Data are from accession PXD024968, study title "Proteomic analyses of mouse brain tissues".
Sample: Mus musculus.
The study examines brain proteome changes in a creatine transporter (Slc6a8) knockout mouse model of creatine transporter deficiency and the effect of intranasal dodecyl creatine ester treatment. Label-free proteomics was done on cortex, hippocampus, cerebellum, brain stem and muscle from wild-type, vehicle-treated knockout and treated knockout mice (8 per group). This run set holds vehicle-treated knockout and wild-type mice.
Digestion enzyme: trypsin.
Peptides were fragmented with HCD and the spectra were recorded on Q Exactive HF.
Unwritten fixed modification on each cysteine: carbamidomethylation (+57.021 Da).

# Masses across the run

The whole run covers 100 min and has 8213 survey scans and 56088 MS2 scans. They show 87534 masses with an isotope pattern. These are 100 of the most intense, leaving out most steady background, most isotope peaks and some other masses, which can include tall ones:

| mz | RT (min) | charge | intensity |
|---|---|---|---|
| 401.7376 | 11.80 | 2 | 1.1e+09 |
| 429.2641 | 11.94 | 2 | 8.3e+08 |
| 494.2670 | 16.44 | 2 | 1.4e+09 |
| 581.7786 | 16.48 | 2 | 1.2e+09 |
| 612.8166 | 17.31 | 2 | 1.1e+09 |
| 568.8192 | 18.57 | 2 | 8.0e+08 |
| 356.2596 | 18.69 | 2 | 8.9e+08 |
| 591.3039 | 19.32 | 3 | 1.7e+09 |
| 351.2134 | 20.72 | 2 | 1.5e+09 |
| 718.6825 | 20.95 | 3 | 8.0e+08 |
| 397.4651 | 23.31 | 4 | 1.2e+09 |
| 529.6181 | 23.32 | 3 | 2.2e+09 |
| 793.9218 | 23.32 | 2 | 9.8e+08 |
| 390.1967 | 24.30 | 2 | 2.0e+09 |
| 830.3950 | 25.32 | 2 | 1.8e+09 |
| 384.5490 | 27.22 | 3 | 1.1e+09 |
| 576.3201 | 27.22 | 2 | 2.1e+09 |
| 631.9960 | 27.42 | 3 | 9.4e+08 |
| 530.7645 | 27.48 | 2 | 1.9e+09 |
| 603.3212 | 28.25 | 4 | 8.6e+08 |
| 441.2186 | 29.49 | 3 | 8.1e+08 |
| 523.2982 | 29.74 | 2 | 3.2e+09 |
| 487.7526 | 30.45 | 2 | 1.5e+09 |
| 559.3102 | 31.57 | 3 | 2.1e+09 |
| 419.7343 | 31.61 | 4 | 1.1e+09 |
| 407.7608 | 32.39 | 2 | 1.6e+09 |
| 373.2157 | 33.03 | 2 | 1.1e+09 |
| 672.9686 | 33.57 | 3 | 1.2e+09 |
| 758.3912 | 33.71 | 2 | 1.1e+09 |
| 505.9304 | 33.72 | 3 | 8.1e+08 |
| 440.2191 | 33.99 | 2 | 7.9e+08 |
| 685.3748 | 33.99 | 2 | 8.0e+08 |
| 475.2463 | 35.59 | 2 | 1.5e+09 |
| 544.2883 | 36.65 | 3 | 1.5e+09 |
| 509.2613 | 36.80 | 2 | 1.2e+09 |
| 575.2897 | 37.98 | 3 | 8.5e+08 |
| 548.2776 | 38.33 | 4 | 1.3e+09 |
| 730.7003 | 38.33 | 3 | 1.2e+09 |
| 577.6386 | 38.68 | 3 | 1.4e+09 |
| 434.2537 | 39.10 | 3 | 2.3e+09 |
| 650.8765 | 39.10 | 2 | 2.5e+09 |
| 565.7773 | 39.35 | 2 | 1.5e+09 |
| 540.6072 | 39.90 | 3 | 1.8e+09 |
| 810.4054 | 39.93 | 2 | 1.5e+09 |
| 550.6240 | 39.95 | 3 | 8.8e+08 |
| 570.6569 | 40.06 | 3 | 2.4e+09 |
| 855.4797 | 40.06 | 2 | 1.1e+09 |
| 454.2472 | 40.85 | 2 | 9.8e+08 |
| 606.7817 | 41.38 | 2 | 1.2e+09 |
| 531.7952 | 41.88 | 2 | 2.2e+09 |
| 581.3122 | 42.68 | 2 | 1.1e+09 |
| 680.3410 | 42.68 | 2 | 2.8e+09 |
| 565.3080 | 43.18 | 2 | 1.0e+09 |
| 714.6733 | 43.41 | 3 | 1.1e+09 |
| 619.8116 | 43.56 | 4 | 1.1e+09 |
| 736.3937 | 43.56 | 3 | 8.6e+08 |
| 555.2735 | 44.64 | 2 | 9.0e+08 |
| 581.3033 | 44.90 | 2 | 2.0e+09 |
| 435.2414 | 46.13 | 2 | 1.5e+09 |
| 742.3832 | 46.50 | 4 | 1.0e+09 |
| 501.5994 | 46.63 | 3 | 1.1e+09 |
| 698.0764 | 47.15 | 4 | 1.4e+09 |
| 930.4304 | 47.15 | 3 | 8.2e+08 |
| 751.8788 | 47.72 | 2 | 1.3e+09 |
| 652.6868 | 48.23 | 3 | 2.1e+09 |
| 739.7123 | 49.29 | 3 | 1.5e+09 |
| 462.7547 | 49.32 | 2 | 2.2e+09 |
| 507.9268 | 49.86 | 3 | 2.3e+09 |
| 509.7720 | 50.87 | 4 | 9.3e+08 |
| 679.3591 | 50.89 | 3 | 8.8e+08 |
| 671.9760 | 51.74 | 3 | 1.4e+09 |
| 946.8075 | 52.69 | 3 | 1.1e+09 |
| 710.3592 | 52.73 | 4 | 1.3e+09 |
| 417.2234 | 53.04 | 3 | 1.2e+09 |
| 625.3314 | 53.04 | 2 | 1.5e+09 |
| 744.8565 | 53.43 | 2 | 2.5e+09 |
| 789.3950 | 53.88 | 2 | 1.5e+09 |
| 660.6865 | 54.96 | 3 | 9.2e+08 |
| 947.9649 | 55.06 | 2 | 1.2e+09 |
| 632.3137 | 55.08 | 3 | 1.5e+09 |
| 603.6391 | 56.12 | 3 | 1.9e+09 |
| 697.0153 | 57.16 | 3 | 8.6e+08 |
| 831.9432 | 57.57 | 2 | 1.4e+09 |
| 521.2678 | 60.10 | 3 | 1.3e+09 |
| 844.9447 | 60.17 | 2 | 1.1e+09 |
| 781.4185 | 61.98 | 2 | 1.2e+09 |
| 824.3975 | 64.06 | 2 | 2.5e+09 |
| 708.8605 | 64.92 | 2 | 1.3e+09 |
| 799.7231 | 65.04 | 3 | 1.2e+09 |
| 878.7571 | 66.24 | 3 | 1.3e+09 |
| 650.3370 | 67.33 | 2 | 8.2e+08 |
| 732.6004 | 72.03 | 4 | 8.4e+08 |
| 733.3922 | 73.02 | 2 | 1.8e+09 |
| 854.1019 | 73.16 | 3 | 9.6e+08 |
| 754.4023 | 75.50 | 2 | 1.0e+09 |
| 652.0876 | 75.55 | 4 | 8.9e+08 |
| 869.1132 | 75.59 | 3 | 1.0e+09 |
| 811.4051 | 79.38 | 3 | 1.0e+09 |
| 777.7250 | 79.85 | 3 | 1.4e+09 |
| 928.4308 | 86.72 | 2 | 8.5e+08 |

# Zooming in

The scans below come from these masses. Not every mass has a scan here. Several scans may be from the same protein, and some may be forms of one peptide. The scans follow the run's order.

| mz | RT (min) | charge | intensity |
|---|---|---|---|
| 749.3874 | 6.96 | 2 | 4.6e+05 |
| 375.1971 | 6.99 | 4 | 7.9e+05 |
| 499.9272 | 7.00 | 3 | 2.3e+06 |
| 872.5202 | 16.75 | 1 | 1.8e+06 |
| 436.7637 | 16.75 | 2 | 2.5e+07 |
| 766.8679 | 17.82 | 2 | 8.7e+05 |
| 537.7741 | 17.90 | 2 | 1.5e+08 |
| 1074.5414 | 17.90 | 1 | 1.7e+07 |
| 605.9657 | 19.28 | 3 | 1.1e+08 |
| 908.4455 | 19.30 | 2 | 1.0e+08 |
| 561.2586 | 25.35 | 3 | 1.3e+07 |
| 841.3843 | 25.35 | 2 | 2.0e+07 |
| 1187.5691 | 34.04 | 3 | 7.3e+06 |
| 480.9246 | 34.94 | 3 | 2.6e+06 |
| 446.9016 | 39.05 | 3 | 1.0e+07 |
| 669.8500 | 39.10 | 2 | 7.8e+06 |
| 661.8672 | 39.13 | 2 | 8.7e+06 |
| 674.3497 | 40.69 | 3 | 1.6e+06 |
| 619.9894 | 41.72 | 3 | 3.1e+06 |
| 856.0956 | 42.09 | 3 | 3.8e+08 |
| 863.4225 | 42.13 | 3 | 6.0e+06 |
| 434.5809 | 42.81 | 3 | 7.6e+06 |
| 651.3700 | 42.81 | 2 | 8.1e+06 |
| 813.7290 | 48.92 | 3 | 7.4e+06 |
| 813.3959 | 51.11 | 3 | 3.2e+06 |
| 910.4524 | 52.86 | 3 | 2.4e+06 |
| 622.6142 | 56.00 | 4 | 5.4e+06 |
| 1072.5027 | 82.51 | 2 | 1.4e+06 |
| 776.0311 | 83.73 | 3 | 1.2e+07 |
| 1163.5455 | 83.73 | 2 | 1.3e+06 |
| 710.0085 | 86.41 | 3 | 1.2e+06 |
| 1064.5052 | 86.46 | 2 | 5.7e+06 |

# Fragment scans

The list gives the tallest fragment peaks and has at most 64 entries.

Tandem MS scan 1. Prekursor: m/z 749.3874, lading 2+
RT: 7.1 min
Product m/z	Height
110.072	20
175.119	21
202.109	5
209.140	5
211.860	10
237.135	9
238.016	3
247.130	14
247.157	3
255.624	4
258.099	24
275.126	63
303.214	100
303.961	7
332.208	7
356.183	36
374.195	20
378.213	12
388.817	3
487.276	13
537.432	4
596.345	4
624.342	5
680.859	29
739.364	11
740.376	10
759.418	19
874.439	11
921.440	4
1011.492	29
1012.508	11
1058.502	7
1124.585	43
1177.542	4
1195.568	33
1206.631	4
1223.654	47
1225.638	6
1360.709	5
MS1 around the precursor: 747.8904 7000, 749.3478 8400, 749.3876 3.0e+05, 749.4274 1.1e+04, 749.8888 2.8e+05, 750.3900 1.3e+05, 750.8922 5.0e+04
Sequence: HHVLHDQNVDKR
How sure: 99%
Labelled peaks: 110.072 is Imm-H, 175.119 is y1, 209.140 is internal-HV-28, 237.135 is internal-HV, 247.130 is a2, 275.126 is b2, 303.214 is y2, 356.183 is b3-18, 374.195 is b3, 487.276 is b4, 596.345 is a5, 624.342 is b5, 680.859 is y11^2, 739.364 is b6, 740.376 is p-18^2, 759.418 is y6, 874.439 is y7, 1011.492 is y8, 1124.585 is y9, 1177.542 is b10-18, 1195.568 is b10, 1206.631 is y10-17, 1223.654 is y10, 1360.709 is y11

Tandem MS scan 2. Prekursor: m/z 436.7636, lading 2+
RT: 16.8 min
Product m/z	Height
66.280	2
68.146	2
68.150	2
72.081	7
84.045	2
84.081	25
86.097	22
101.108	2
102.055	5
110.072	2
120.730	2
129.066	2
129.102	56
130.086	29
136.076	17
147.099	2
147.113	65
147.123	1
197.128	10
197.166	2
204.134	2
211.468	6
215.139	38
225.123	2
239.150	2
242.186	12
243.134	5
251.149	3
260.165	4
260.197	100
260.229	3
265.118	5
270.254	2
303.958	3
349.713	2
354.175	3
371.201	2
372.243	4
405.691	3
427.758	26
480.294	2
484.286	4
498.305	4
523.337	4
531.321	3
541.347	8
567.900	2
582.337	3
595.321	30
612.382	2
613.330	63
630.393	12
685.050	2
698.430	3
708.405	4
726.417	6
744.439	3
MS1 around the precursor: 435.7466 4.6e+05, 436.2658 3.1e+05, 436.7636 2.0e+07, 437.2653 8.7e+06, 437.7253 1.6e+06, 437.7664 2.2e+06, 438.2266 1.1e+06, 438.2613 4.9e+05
Sequence: EIVRDIK
How sure: 90%
Labelled peaks: 72.081 is Imm-V, 84.045 is Imm-E-18, 84.081 is Imm-K-17, 86.097 is Imm-L/I, 101.108 is Imm-K, 102.055 is a1, 129.102 is y1-18, 130.086 is y1-17, 147.113 is y1, 215.139 is a2, 225.123 is b2-18, 242.186 is y2-18, 243.134 is b2, 260.197 is y2, 372.243 is y6^2, 427.758 is p-18^2, 480.294 is b4-18, 484.286 is internal-IVRD, 498.305 is b4, 531.321 is y4, 595.321 is b5-18, 612.382 is y5-18, 613.330 is b5, 630.393 is y5, 708.405 is b6-18, 726.417 is b6

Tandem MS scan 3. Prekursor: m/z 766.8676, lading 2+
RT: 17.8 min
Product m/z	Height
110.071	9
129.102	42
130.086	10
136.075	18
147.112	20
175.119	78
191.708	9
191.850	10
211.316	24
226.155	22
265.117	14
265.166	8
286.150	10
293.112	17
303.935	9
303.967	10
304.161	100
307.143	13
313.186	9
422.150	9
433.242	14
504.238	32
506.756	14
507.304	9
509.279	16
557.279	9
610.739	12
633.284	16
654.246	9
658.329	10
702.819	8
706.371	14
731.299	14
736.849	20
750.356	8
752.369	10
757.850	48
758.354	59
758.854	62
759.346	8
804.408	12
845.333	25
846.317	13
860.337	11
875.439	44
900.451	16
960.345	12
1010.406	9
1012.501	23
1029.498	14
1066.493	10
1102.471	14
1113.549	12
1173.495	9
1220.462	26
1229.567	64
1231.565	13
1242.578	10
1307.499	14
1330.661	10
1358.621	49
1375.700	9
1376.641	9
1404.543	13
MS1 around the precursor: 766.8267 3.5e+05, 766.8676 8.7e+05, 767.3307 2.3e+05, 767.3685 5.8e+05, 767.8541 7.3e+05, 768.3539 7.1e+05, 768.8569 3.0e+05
Sequence: KIQHELEEAEER, carrying a sodium ion in place of a proton (+21.982 Da) at an undetermined site
How sure: 45%
Lower-ranked matches: KLQHELEEAEER with a sodium ion in place of a proton (+21.982 Da) (unlocalised) (45%)
Leucine and isoleucine cannot be told apart here.
Labelled peaks, taking the likeliest candidate: 110.071 is Imm-H, 175.119 is y1, 265.117 is internal-E(+21.98)L, 286.150 is y2-18, 304.161 is y2, 504.238 is y4, 507.304 is b4, 633.284 is y5, 658.329 is b5, 702.819 is y11^2, 758.354 is p-17^2, 758.854 is p-17^2 iso1, 900.451 is b7, 1029.498 is b8, 1229.567 is b10, 1358.621 is b11

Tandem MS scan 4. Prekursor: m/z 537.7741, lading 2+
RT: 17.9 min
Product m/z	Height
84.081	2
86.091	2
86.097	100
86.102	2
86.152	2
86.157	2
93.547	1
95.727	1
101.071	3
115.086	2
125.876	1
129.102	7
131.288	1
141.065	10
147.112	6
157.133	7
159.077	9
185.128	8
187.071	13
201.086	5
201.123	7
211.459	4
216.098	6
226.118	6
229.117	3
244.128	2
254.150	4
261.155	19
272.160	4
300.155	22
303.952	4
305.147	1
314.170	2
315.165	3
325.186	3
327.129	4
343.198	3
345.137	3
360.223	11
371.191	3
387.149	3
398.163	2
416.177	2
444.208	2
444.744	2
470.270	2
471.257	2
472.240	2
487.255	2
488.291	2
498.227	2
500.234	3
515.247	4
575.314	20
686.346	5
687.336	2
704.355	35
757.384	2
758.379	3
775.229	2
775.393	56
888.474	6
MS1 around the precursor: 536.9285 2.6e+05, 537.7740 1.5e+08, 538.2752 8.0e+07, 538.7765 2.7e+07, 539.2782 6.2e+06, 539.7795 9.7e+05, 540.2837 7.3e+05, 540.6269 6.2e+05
Sequence: ADIAESQVNK
How sure: 99%
Labelled peaks: 84.081 is Imm-K-17, 86.097 is Imm-L/I, 101.071 is Imm-Q, 129.102 is y1-18, 147.112 is y1, 157.133 is internal-IA-28, 159.077 is a2, 185.128 is internal-IA, 187.071 is b2, 201.086 is internal-AE, 201.123 is internal-DI-28, 216.098 is internal-SQ, 229.117 is internal-DI, 244.128 is y2-17, 261.155 is y2, 272.160 is a3, 300.155 is b3, 314.170 is internal-IAE, 315.165 is internal-SQV, 327.129 is internal-ESQ-18, 343.198 is y3-17, 345.137 is internal-ESQ, 360.223 is y3, 371.191 is b4, 416.177 is internal-AESQ, 444.208 is internal-ESQV, 444.744 is y8^2, 470.270 is y4-18, 471.257 is y4-17, 472.240 is a5, 500.234 is b5, 575.314 is y5, 686.346 is y6-18, 704.355 is y6, 757.384 is y7-18, 775.393 is y7, 888.474 is y8

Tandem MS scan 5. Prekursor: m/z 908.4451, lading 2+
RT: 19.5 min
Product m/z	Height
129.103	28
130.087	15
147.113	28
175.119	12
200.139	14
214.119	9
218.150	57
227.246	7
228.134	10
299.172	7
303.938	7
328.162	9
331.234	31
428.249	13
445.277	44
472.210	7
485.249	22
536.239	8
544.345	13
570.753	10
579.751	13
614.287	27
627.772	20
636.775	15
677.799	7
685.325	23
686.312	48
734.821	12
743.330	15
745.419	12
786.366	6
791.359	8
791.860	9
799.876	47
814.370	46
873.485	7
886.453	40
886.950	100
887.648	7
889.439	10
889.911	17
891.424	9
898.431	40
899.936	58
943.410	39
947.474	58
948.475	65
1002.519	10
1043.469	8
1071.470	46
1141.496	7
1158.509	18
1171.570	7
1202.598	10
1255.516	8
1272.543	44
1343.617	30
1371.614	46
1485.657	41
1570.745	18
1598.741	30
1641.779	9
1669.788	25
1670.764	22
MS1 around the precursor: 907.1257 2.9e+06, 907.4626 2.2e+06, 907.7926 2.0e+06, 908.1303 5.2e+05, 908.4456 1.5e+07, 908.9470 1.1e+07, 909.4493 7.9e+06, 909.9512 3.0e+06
Sequence: RQAEEAEEQSNVNLAK
How sure: 99%
Labelled peaks: 129.103 is y1-18, 130.087 is y1-17, 147.113 is y1, 200.139 is y2-18, 214.119 is internal-NV, 218.150 is y2, 228.134 is internal-NL, 299.172 is internal-NLA, 328.162 is internal-NVN, 331.234 is y3, 428.249 is y4-17, 445.277 is y4, 472.210 is b8^2, 485.249 is b4, 536.239 is b9^2, 544.345 is y5, 570.753 is b10-18^2, 579.751 is b10^2, 614.287 is b5, 627.772 is b11-18^2, 636.775 is b11^2, 677.799 is b12-17^2, 685.325 is b6, 686.312 is b12^2, 734.821 is b13-17^2, 743.330 is b13^2, 745.419 is y7, 791.359 is b14-17^2, 791.860 is b14-17^2 iso1, 799.876 is b14^2, 814.370 is b7, 873.485 is y8, 899.936 is p-17^2, 943.410 is b8, 1002.519 is y9, 1043.469 is a9, 1071.470 is b9, 1158.509 is b10, 1202.598 is y11, 1255.516 is b11-17, 1272.543 is b11, 1343.617 is a12, 1371.614 is b12, 1485.657 is b13, 1570.745 is a14, 1598.741 is b14, 1641.779 is y15-18, 1669.788 is b15

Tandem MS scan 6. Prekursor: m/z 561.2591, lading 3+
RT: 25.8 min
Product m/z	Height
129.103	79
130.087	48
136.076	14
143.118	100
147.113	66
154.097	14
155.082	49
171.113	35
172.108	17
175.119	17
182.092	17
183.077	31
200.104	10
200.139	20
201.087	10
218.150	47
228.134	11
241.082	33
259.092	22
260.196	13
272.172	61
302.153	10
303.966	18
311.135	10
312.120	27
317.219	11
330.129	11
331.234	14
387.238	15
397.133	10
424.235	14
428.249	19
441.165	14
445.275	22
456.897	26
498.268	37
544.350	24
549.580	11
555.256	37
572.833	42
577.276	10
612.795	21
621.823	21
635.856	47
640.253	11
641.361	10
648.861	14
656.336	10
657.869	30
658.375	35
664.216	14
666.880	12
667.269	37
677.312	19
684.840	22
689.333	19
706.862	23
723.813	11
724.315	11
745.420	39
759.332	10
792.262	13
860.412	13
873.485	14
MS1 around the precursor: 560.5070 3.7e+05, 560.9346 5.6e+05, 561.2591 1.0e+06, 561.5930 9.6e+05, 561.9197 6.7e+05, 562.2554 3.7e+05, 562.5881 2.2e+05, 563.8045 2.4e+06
Relative to scan 5, this peptide measures about 134.12 Da lighter. Recurring here: scan 5's y1, y2, y3, y4, y5, y7 and y8.
Sequence: QAEEAEEQSNVNLAK plus a sodium ion in place of a proton (+21.982 Da), site not determined
How sure: 90%
Labelled peaks: 129.103 is y1-18, 130.087 is y1-17, 147.113 is y1, 172.108 is a2, 182.092 is b2-18, 183.077 is b2-17, 200.104 is b2, 200.139 is y2-18, 218.150 is y2, 311.135 is b3-18, 312.120 is b3-17, 330.129 is internal-AEE, 331.234 is y3, 428.249 is y4-17, 441.165 is b4-17, 445.275 is y4, 544.350 is y5, 555.256 is p-18^3, 577.276 is y10^2, 612.795 is y11^2, 641.361 is y6-17, 677.312 is y12^2, 745.420 is y7, 792.262 is b7-17, 873.485 is y8

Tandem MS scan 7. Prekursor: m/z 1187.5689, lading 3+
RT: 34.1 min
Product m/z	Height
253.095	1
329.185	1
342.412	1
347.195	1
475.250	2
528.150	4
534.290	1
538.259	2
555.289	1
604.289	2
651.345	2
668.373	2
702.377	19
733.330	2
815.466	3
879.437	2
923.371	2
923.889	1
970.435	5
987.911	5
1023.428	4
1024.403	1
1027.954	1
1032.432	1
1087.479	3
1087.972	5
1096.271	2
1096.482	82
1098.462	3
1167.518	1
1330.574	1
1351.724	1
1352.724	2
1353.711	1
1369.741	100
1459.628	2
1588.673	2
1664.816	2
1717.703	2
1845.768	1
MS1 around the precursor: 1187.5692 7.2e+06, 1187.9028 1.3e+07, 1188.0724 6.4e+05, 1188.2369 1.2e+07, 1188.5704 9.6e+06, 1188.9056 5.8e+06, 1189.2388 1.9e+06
Sequence: not identified

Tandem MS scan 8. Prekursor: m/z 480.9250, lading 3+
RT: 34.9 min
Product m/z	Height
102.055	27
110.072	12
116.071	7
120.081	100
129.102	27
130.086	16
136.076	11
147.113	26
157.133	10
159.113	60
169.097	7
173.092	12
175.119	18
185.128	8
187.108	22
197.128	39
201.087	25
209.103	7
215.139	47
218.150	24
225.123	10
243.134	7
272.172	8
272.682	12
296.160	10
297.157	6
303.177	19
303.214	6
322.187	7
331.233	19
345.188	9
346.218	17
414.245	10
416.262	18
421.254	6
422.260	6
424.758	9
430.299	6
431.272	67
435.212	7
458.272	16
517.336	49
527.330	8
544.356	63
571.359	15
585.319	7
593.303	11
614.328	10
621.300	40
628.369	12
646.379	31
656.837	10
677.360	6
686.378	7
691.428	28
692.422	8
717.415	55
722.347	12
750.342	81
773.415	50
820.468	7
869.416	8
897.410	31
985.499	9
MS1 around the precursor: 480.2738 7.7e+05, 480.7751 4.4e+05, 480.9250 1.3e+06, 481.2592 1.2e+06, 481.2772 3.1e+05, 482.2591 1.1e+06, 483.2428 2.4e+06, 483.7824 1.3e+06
Sequence: STRFEEFLQRK
How sure: 99%
Labelled peaks: 102.055 is Imm-E, 120.081 is Imm-F, 129.102 is y1-18, 130.086 is y1-17, 147.113 is y1, 272.682 is y4^2, 303.214 is y2, 345.188 is b3, 346.218 is y5^2, 414.245 is y3-17, 431.272 is y3, 527.330 is y4-17, 544.356 is y4, 593.303 is a5, 621.300 is b5, 691.428 is y5, 722.347 is a6, 750.342 is b6, 820.468 is y6, 869.416 is a7, 897.410 is b7
Likely interfering peptide: ELAESVIAK/2 at m/z 480.27, with 218.150 is y2, 243.134 is b2, 331.233 is y3, 430.299 is y4, 517.336 is y5, 646.379 is y6, 717.415 is y7

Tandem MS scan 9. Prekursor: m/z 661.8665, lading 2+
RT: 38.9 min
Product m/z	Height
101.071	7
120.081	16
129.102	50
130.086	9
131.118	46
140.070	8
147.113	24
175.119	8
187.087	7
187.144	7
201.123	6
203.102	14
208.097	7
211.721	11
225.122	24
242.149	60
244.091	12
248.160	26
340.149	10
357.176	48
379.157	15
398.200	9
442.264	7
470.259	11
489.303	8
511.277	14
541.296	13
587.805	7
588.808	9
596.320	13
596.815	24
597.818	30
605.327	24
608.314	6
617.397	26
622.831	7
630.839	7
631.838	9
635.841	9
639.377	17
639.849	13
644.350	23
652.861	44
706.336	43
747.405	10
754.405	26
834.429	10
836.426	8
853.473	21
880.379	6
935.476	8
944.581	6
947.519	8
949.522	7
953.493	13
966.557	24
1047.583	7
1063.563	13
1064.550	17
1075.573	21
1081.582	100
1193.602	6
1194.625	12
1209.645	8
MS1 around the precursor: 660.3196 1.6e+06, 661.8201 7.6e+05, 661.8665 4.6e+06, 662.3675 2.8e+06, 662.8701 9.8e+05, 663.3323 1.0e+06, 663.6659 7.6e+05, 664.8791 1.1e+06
Sequence: LQDLVDKLQTK with a sodium ion in place of a proton (+21.982 Da) (unlocalised)
How sure: 90%
Labelled peaks: 101.071 is Imm-Q, 129.102 is y1-18, 130.086 is y1-17, 147.113 is y1, 225.122 is b2-17, 242.149 is b2, 244.091 is internal-QD, 248.160 is y2, 340.149 is b3-17, 357.176 is b3, 442.264 is a4, 470.259 is b4, 489.303 is y4, 541.296 is y9^2, 588.808 is b10^2, 596.320 is y10-18^2, 596.815 is y10-17^2, 605.327 is y10^2, 617.397 is y5, 652.861 is p-18^2, 706.336 is b6, 754.405 is y6, 834.429 is b7, 853.473 is y7, 947.519 is b8, 949.522 is y8-17, 966.557 is y8, 1047.583 is a9, 1063.563 is y9-18, 1064.550 is y9-17, 1075.573 is b9, 1081.582 is y9, 1209.645 is y10

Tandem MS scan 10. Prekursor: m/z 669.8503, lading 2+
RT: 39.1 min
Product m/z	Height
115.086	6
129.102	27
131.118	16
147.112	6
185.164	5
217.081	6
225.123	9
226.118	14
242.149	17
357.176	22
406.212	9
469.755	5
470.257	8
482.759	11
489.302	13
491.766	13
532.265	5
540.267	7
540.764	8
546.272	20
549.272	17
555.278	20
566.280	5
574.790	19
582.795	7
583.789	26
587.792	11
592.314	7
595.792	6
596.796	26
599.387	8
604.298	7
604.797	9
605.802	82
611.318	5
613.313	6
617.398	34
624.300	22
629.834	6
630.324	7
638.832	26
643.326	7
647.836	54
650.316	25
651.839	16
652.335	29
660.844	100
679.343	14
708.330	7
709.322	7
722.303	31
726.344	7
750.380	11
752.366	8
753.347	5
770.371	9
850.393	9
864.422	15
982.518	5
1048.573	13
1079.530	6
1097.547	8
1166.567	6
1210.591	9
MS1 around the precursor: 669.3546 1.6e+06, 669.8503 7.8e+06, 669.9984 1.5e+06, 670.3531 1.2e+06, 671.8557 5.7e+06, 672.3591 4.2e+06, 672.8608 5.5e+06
Against scan 9, the neutral mass is about 15.97 Da heavier. The peaks in common include scan 9's b2, b3, b4, y1, y4 and y5. Shifted by that mass, divided by the ion's charge: scan 9's b6 to 722.303, b7 to 850.393, b10^2 to 596.796, y6 to 770.371, y8 to 982.518.
Sequence: LQDLVDKLQTK and a calcium ion in place of two protons (+37.947 Da), position not fixed by the fragments
How sure: 90%
Labelled peaks: 129.102 is y1-18, 147.112 is y1, 225.123 is b2-17, 242.149 is b2, 357.176 is b3, 470.257 is b4, 482.759 is y8-18^2, 489.302 is y4, 491.766 is y8^2, 540.267 is y9-18^2, 540.764 is y9-17^2, 546.272 is b9^2, 549.272 is y9^2, 587.792 is b10-18^2, 596.796 is b10^2, 599.387 is y5-18, 604.298 is y10-18^2, 604.797 is y10-17^2, 613.313 is y10^2, 617.398 is y5, 660.844 is p-18^2, 722.303 is b6, 752.366 is y6-18, 753.347 is y6-17, 770.371 is y6, 850.393 is b7, 982.518 is y8, 1079.530 is y9-18, 1097.547 is y9

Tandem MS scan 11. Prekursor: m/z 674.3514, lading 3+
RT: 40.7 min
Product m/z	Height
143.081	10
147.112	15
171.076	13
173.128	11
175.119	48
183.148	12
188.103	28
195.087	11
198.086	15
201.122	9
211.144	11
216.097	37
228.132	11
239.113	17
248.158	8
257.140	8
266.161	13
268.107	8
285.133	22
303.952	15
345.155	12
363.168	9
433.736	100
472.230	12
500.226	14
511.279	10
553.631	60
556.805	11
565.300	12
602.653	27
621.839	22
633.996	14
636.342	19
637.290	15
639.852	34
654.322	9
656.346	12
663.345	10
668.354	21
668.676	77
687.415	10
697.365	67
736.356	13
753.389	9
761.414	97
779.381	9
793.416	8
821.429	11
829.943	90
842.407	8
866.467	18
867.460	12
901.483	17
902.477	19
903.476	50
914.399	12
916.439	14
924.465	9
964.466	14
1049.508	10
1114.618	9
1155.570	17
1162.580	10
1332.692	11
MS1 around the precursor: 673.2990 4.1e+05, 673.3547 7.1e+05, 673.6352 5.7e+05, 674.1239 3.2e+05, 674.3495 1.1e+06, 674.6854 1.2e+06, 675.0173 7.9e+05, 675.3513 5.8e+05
Sequence: NTFHKDVVVDLVCYRR
How sure: 99%
Labelled peaks: 175.119 is y1, 188.103 is a2, 198.086 is b2-18, 216.097 is b2, 257.140 is internal-FH-28, 266.161 is internal-HK, 285.133 is internal-FH, 345.155 is b3-18, 363.168 is b3, 433.736 is y6^2, 472.230 is a4, 500.226 is b4, 553.631 is y13^3, 602.653 is y14^3, 637.290 is y4-17, 639.852 is y10^2, 654.322 is y4, 668.354 is p-18^3, 668.676 is p-17^3, 697.365 is y11^2, 736.356 is y5-17, 753.389 is y5, 761.414 is y12^2, 821.429 is y13-17^2, 829.943 is y13^2, 842.407 is b7, 866.467 is y6, 903.476 is y14^2, 924.465 is b8-17, 964.466 is y7-17, 1155.570 is b10

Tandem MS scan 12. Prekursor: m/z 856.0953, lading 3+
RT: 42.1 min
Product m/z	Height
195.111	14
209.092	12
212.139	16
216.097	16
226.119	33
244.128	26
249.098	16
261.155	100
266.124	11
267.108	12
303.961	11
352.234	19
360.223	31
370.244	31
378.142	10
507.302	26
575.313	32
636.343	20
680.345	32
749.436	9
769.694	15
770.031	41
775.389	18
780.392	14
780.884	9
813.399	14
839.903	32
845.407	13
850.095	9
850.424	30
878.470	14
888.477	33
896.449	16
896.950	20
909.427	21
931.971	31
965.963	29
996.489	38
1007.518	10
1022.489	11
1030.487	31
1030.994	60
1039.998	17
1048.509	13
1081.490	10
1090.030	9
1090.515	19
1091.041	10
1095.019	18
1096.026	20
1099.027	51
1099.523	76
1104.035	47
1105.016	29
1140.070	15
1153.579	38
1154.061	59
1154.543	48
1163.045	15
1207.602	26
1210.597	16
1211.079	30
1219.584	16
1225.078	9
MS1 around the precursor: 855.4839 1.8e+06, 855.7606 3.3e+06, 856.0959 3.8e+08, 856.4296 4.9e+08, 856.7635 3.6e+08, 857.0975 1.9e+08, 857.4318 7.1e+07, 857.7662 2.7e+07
Sequence: KIQHELEEAEERADIAESQVNK
How sure: 50%
Lower-ranked matches: KLQHELEEAEERADIAESQVNK (50%)
Leucine and isoleucine cannot be told apart here.
Labelled peaks, taking the likeliest candidate: 216.097 is internal-SQ, 244.128 is y2-17, 249.098 is internal-HE-18, 261.155 is y2, 266.124 is internal-QH, 267.108 is internal-HE, 352.234 is b3-18, 360.223 is y3, 370.244 is b3, 507.302 is b4, 575.313 is y5, 636.343 is b5, 680.345 is y12^2, 749.436 is b6, 775.389 is y7, 780.392 is y14^2, 813.399 is y21^3, 839.903 is b14^2, 850.095 is p-18^3, 850.424 is p-17^3, 878.470 is b7, 888.477 is y8, 896.449 is b15^2, 896.950 is b15^2 iso1, 909.427 is y16^2, 931.971 is b16^2, 965.963 is y17^2, 996.489 is b17^2, 1007.518 is b8, 1030.487 is y18^2, 1030.994 is b18-18^2, 1039.998 is b18^2, 1090.030 is y19-18^2, 1090.515 is y19-17^2, 1095.019 is b19-18^2, 1099.027 is y19^2, 1099.523 is y19^2 iso1, 1104.035 is b19^2, 1153.579 is b20^2, 1154.061 is y20-18^2, 1154.543 is y20-17^2, 1163.045 is y20^2, 1207.602 is b10, 1210.597 is b21^2, 1211.079 is y21-17^2, 1219.584 is y21^2

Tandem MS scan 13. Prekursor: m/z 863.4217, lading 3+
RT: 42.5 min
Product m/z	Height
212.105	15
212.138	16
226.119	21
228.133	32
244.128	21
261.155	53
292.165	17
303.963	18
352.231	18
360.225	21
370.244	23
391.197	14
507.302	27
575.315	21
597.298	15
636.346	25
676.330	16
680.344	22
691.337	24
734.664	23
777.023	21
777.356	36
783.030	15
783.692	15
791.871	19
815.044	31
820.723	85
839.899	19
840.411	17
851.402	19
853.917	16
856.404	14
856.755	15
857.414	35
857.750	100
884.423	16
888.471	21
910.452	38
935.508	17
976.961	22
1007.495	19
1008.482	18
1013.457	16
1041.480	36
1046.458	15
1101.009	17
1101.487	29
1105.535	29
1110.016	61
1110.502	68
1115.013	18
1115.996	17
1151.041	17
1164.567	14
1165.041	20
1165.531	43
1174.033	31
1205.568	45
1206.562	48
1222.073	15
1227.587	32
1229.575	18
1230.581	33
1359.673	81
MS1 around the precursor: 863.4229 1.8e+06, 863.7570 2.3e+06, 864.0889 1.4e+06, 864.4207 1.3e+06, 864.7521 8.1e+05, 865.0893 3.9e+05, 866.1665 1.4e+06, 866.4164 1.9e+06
Sequence: KIQHELEEAEERADIAESQVNK plus a sodium ion in place of a proton (+21.982 Da), site not determined
How sure: 20%
Lower-ranked matches: KLQHELEEAEERADIAESQVNK with a sodium ion in place of a proton (+21.982 Da); the site is not settled (20%)
Leucine and isoleucine cannot be told apart here.
Labelled peaks, taking the likeliest candidate: 228.133 is internal-QV, 244.128 is y2-17, 261.155 is y2, 352.231 is b3-18, 360.225 is y3, 370.244 is b3, 507.302 is b4, 575.315 is y5, 636.346 is b5, 680.344 is y12^2, 783.030 is y20^3, 820.723 is y21^3, 857.414 is p-18^3, 857.750 is p-17^3, 888.471 is y8, 976.961 is y17^2, 1041.480 is y18^2, 1101.009 is y19-18^2, 1101.487 is y19-17^2, 1110.016 is y19^2, 1115.013 is b19^2, 1164.567 is b20^2, 1165.041 is y20-18^2, 1165.531 is y20-17^2, 1174.033 is y20^2, 1222.073 is y21-17^2, 1229.575 is b10, 1230.581 is y21^2, 1359.673 is y12

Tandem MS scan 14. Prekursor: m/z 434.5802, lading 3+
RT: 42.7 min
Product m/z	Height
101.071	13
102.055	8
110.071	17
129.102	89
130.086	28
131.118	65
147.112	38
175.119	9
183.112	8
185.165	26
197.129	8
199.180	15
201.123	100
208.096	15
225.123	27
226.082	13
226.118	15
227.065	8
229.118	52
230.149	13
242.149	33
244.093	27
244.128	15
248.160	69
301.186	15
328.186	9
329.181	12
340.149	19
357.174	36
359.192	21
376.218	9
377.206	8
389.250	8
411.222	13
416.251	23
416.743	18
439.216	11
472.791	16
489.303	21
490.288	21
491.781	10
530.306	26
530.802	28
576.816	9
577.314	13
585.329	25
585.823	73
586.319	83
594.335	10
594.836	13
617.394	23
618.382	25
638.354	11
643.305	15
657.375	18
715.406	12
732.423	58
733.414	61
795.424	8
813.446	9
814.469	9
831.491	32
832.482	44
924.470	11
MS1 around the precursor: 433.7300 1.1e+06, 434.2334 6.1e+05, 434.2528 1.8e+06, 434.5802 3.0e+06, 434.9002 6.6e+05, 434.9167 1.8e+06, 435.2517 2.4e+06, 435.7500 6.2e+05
Relative to scan 9, the neutral mass is about 21.00 Da lighter. Recurring here: scan 9's b2, b3, y1 and y2. Shifted by that mass, divided by the ion's charge: scan 9's y6 to 733.414, y7 to 832.482, y9^2 to 530.802, y10^2 to 594.836.
Sequence: LQDLVDKLQ(+0.98)TK
How sure: 90%
Labelled peaks: 101.071 is Imm-Q, 129.102 is y1-18, 130.086 is y1-17, 147.112 is y1, 201.123 is internal-DL-28, 225.123 is b2-17, 229.118 is internal-DL, 230.149 is y2-18, 242.149 is b2, 244.093 is internal-QD, 244.128 is internal-DK, 248.160 is y2, 301.186 is y5-17^2, 328.186 is internal-DLV, 329.181 is a3, 340.149 is b3-17, 357.174 is b3, 359.192 is y3-18, 377.206 is y3, 416.743 is y7^2, 490.288 is y4, 530.802 is y9^2, 585.823 is y10-18^2, 586.319 is y10-17^2, 594.836 is y10^2, 618.382 is y5, 715.406 is y6-18, 733.414 is y6, 795.424 is b7-17, 814.469 is y7-18, 832.482 is y7

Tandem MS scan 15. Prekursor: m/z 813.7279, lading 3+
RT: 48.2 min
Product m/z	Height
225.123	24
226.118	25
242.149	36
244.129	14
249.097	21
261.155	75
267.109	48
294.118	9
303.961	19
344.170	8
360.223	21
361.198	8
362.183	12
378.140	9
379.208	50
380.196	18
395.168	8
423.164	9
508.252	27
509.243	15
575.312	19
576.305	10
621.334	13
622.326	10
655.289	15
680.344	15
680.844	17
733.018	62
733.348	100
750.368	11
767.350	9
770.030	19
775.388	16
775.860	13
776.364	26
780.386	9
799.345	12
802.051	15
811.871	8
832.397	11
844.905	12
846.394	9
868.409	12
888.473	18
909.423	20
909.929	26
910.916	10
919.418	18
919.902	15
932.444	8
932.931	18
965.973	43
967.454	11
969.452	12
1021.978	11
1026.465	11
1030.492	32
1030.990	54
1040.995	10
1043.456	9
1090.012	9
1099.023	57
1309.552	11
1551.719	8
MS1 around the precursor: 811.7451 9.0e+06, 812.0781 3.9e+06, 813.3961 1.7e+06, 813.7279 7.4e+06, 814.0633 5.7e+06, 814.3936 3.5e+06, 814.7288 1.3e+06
Sequence: IQHELEEAEERADIAESQVNK with an M+1 precursor
How sure: 90%
Labelled peaks: 225.123 is b2-17, 242.149 is b2, 244.129 is y2-17, 249.097 is internal-HE-18, 261.155 is y2, 267.109 is internal-HE, 344.170 is y6-17^2, 360.223 is y3, 361.198 is b3-18, 362.183 is b3-17, 379.208 is b3, 395.168 is internal-QHE, 508.252 is b4, 575.312 is y5, 621.334 is b5, 680.344 is y12^2, 680.844 is y12^2 iso1, 733.018 is y19^3, 733.348 is b6-17, 750.368 is b6, 767.350 is b13-17^2, 775.388 is y7, 775.860 is b13^2, 776.364 is b13^2 iso1, 780.386 is y14^2, 832.397 is b14^2, 844.905 is y15^2, 888.473 is y8, 909.423 is y16^2, 909.929 is y16^2 iso1, 932.444 is b16^2, 965.973 is y17^2, 967.454 is b17-17^2, 1021.978 is y18-17^2, 1030.492 is y18^2, 1030.990 is b18-18^2, 1090.012 is y19-18^2, 1099.023 is y19^2

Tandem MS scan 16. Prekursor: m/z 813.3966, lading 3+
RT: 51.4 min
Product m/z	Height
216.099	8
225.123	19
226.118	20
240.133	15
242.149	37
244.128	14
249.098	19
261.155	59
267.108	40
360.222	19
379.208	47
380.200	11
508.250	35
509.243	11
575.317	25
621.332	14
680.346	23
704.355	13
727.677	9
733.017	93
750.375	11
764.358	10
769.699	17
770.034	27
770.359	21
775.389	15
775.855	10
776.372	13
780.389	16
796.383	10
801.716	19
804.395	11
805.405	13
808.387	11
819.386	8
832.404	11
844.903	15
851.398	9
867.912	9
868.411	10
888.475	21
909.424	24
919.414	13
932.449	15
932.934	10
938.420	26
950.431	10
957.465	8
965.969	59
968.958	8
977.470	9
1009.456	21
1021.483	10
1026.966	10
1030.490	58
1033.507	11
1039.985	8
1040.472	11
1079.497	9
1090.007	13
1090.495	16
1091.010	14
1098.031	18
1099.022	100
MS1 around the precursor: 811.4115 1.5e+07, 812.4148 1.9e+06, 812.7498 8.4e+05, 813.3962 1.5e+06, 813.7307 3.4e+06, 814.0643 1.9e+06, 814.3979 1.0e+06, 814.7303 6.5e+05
Sequence: IQHELEEAEERADIAESQVNK
How sure: 50%
Lower-ranked matches: LQHELEEAEERADIAESQVNK (50%)
Leucine and isoleucine cannot be told apart here.
Labelled peaks, taking the likeliest candidate: 216.099 is internal-SQ, 225.123 is b2-17, 242.149 is b2, 244.128 is y2-17, 249.098 is internal-HE-18, 261.155 is y2, 267.108 is internal-HE, 360.222 is y3, 379.208 is b3, 508.250 is b4, 575.317 is y5, 621.332 is b5, 680.346 is y12^2, 704.355 is y6, 733.017 is y19^3, 750.375 is b6, 775.389 is y7, 775.855 is b13^2, 780.389 is y14^2, 832.404 is b14^2, 844.903 is y15^2, 867.912 is b15^2, 868.411 is b15^2 iso1, 888.475 is y8, 909.424 is y16^2, 932.449 is b16^2, 957.465 is y17-17^2, 965.969 is y17^2, 1021.483 is y18-18^2, 1030.490 is y18^2, 1039.985 is b18^2, 1079.497 is b9, 1090.007 is y19-18^2, 1090.495 is y19-17^2, 1099.022 is y19^2

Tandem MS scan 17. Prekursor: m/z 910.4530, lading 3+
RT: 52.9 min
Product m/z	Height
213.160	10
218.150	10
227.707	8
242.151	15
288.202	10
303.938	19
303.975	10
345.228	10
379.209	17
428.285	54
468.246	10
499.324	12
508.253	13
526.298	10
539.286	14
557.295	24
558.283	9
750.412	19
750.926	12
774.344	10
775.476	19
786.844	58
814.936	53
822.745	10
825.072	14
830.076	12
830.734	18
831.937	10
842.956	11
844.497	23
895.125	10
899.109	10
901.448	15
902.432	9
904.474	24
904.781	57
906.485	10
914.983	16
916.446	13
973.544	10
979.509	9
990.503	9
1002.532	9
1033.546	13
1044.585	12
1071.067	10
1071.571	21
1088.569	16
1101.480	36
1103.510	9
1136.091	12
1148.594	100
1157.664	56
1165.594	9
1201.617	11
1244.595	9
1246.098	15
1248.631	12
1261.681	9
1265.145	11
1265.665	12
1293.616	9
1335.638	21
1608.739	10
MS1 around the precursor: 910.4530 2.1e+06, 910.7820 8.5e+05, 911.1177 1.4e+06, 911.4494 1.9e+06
Sequence: IQHELEEAEERADIAESQVNKLR, carrying a sodium ion in place of a proton (+21.982 Da) at an undetermined site
How sure: 45%
Lower-ranked matches: LQHELEEAEERADIAESQVNKLR, carrying a sodium ion in place of a proton (+21.982 Da) at an undetermined site (45%)
Leucine and isoleucine cannot be told apart here.
Labelled peaks, taking the likeliest candidate: 242.151 is b2, 288.202 is y2, 379.209 is b3, 508.253 is b4, 750.412 is y13^2, 786.844 is b13^2, 814.936 is y14^2, 830.076 is y21^3, 844.497 is y7, 904.781 is p-17^3, 914.983 is y16^2, 973.544 is y8, 990.503 is y17^2, 1044.585 is y9, 1101.480 is b9, 1157.664 is y10, 1244.595 is y21^2

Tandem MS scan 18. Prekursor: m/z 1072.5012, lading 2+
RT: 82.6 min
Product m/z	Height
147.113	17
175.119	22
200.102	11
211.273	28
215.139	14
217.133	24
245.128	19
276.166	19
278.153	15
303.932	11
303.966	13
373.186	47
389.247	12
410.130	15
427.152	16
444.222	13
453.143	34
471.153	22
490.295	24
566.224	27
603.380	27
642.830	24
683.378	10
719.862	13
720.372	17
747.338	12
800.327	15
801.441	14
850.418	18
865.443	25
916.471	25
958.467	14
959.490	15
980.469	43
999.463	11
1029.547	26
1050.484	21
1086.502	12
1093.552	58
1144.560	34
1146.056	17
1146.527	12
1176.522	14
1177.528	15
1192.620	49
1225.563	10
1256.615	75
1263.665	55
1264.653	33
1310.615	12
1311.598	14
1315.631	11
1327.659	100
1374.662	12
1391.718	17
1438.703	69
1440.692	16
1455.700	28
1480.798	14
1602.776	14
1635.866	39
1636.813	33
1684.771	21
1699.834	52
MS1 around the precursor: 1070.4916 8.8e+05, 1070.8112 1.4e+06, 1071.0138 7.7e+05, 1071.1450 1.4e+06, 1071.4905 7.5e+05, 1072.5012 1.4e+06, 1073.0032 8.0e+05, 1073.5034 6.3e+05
Sequence: GDGTNPFQAYLDM(+15.99)DLTLTR
How sure: 99%
Labelled peaks: 175.119 is y1, 200.102 is internal-QA, 215.139 is internal-LT, 217.133 is internal-PF-28, 245.128 is internal-PF, 276.166 is y2, 373.186 is internal-PFQ, 389.247 is y3, 427.152 is b5-18, 444.222 is internal-PFQA, 490.295 is y4, 603.380 is y5, 720.372 is internal-PFQAYL, 800.327 is b8-17, 801.441 is y7-64, 850.418 is y14^2, 865.443 is y7, 916.471 is y8-64, 980.469 is y8, 1029.547 is y9-64, 1093.552 is y9, 1146.527 is b11-18, 1192.620 is y10-64, 1256.615 is y10, 1310.615 is y11-17, 1327.659 is y11, 1391.718 is y12-64, 1455.700 is y12, 1602.776 is y13, 1699.834 is y14

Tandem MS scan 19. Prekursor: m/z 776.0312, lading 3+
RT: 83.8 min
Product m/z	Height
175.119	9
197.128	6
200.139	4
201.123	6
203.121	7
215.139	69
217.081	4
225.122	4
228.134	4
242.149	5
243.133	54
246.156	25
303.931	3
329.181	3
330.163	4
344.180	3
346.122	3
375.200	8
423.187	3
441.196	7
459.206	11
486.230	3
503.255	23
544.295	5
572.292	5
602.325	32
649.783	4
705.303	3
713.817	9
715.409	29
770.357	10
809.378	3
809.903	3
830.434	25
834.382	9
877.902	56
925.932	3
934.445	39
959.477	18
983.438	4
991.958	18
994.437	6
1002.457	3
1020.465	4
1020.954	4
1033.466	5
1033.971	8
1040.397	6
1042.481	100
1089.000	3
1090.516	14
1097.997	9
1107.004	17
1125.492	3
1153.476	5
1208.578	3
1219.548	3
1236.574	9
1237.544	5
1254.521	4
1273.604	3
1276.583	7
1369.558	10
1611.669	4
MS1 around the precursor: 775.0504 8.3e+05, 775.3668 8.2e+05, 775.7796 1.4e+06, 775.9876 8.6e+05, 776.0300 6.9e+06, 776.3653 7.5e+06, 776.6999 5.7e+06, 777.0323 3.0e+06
Sequence: (+42.01)-SSLEISNSCFSPEMRLPSSR
How sure: 90%
Labelled peaks: 175.119 is y1, 217.081 is b2, 330.163 is b3, 441.196 is b4-18, 459.206 is b4, 544.295 is a5, 572.292 is b5, 715.409 is y6, 770.357 is p-17^3, 834.382 is y14^2, 877.902 is y15^2, 925.932 is y16-17^2, 934.445 is y16^2, 1090.516 is y19-17^2, 1254.521 is b11, 1611.669 is b14

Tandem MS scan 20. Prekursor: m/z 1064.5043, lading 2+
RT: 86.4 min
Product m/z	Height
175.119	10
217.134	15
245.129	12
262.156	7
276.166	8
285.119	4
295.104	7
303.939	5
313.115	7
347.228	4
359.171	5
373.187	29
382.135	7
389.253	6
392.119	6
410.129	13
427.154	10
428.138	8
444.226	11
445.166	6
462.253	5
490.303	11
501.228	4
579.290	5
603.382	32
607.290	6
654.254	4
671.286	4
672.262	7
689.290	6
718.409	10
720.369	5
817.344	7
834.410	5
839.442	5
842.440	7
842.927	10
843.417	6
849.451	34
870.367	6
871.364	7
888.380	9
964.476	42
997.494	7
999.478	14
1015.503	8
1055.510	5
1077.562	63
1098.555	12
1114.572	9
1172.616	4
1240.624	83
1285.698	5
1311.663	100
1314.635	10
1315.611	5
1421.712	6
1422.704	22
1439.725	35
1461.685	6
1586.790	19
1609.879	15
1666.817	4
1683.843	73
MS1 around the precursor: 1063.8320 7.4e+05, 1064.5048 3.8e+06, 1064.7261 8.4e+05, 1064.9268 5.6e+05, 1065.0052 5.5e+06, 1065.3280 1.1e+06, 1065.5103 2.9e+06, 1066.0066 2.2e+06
Against scan 18, the neutral mass is about 15.99 Da lighter. Shared peaks include scan 18's y1, y2, y3, y4 and y5. Shifted by that mass: that scan's y7 to 849.451, y8 to 964.476, y9 to 1077.562, y10 to 1240.624, y11 to 1311.663.
Sequence: GDGTNPFQAYLDMDLTLTR
How sure: 99%
Labelled peaks: 175.119 is y1, 217.134 is internal-PF-28, 245.129 is internal-PF, 276.166 is y2, 313.115 is b4-18, 359.171 is internal-NPF, 373.187 is internal-PFQ, 389.253 is y3, 427.154 is b5-18, 428.138 is b5-17, 444.226 is internal-PFQA, 445.166 is b5, 490.303 is y4, 603.382 is y5, 607.290 is internal-PFQAY, 671.286 is b7-18, 672.262 is b7-17, 689.290 is b7, 718.409 is y6, 720.369 is y12^2, 817.344 is b8, 849.451 is y7, 870.367 is b9-18, 871.364 is b9-17, 888.380 is b9, 964.476 is y8, 1055.510 is p-18^2, 1077.562 is y9, 1240.624 is y10, 1311.663 is y11, 1421.712 is y12-18, 1422.704 is y12-17, 1439.725 is y12, 1586.790 is y13, 1666.817 is y14-17, 1683.843 is y14

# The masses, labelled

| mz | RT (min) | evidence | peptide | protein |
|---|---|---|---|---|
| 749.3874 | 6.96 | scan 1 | HHVLHDQNVDKR | Ogdh |
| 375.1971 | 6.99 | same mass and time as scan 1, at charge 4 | HHVLHDQNVDKR | Ogdh |
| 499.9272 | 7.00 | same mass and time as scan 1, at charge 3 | HHVLHDQNVDKR | Ogdh |
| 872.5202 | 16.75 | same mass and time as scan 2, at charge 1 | EIVRDIK | Acta1 (or a close relative) |
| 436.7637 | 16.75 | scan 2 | EIVRDIK | Acta1 (or a close relative) |
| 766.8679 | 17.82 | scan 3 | KIQHELEEAEER, carrying a sodium ion in place of a proton (+21.982 Da) at an undetermined site (I or L uncertain) | Myh4 (or a close relative) |
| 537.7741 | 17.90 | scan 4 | ADIAESQVNK | Myh4 (or a close relative) |
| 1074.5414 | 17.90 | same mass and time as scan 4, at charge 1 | ADIAESQVNK | Myh4 (or a close relative) |
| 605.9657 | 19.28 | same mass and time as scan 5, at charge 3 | RQAEEAEEQSNVNLAK | Myh4 (or a close relative) |
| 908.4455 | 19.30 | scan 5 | RQAEEAEEQSNVNLAK | Myh4 (or a close relative) |
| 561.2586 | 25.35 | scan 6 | QAEEAEEQSNVNLAK + a sodium ion in place of a proton (+21.982 Da) (site open) | Myh4 (or a close relative) |
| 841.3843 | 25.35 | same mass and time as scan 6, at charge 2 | QAEEAEEQSNVNLAK plus a sodium ion in place of a proton (+21.982 Da), site not determined | Myh4 (or a close relative) |
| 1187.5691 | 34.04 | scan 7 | unknown | - |
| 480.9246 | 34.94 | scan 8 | STRFEEFLQRK | Ogdh |
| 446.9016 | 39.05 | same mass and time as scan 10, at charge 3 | LQDLVDKLQTK and a calcium ion in place of two protons (+37.947 Da), position not fixed by the fragments | Myh4 |
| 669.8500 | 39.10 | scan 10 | LQDLVDKLQTK, carrying a calcium ion in place of two protons (+37.947 Da) at an undetermined site | Myh4 |
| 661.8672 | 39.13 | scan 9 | LQDLVDKLQTK + a sodium ion in place of a proton (+21.982 Da) (site open) | Myh4 |
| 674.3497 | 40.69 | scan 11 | NTFHKDVVVDLVCYRR | Ogdh |
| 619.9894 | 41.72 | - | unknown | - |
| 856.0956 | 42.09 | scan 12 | KIQHELEEAEERADIAESQVNK (I or L uncertain) | Myh4 (or a close relative) |
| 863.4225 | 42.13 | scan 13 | KIQHELEEAEERADIAESQVNK with a sodium ion in place of a proton (+21.982 Da) (unlocalised) (only a guess) | Myh4 (or a close relative), if the peptide is right |
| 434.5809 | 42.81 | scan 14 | LQDLVDKLQ(+0.98)TK | Myh4 |
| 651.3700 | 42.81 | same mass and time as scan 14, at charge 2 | LQDLVDKLQ(+0.98)TK | Myh4 |
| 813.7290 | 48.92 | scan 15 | IQHELEEAEERADIAESQVNK with an M+1 precursor | Myh4 (or a close relative) |
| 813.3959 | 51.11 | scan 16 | IQHELEEAEERADIAESQVNK (I or L uncertain) | Myh4 (or a close relative) |
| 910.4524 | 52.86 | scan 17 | IQHELEEAEERADIAESQVNKLR and a sodium ion in place of a proton (+21.982 Da), position not fixed by the fragments (I or L uncertain) | Myh4 (or a close relative) |
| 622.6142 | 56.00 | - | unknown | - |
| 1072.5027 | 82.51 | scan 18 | GDGTNPFQAYLDM(+15.99)DLTLTR | Rtn2 |
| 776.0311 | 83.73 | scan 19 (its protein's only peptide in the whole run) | (+42.01)-SSLEISNSCFSPEMRLPSSR | Mocs2 (rests on one peptide) |
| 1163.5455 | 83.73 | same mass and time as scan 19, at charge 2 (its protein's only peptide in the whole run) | (+42.01)-SSLEISNSCFSPEMRLPSSR | Mocs2 (rests on one peptide) |
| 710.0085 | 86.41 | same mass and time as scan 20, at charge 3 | GDGTNPFQAYLDMDLTLTR | Rtn2 |
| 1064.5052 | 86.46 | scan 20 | GDGTNPFQAYLDMDLTLTR | Rtn2 |

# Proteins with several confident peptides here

- Scans 1, 8 and 11: 3 peptides of 2-oxoglutarate dehydrogenase complex component E1 (Ogdh, Q60597). These scans cover residues 261-271, 495-510 and 687-698 of its 1023 residues.
- Scans 3, 4, 5, 6, 9, 10, 12, 14, 15, 16 and 17: 8 peptides of Myosin-4 (Myh4, Q5SX39). These scans cover residues 1868-1878, 1884-1899 and 1902-1925 of its 1939 residues. 7 of the peptides could also come from a close relative. Scan 13 may belong here too.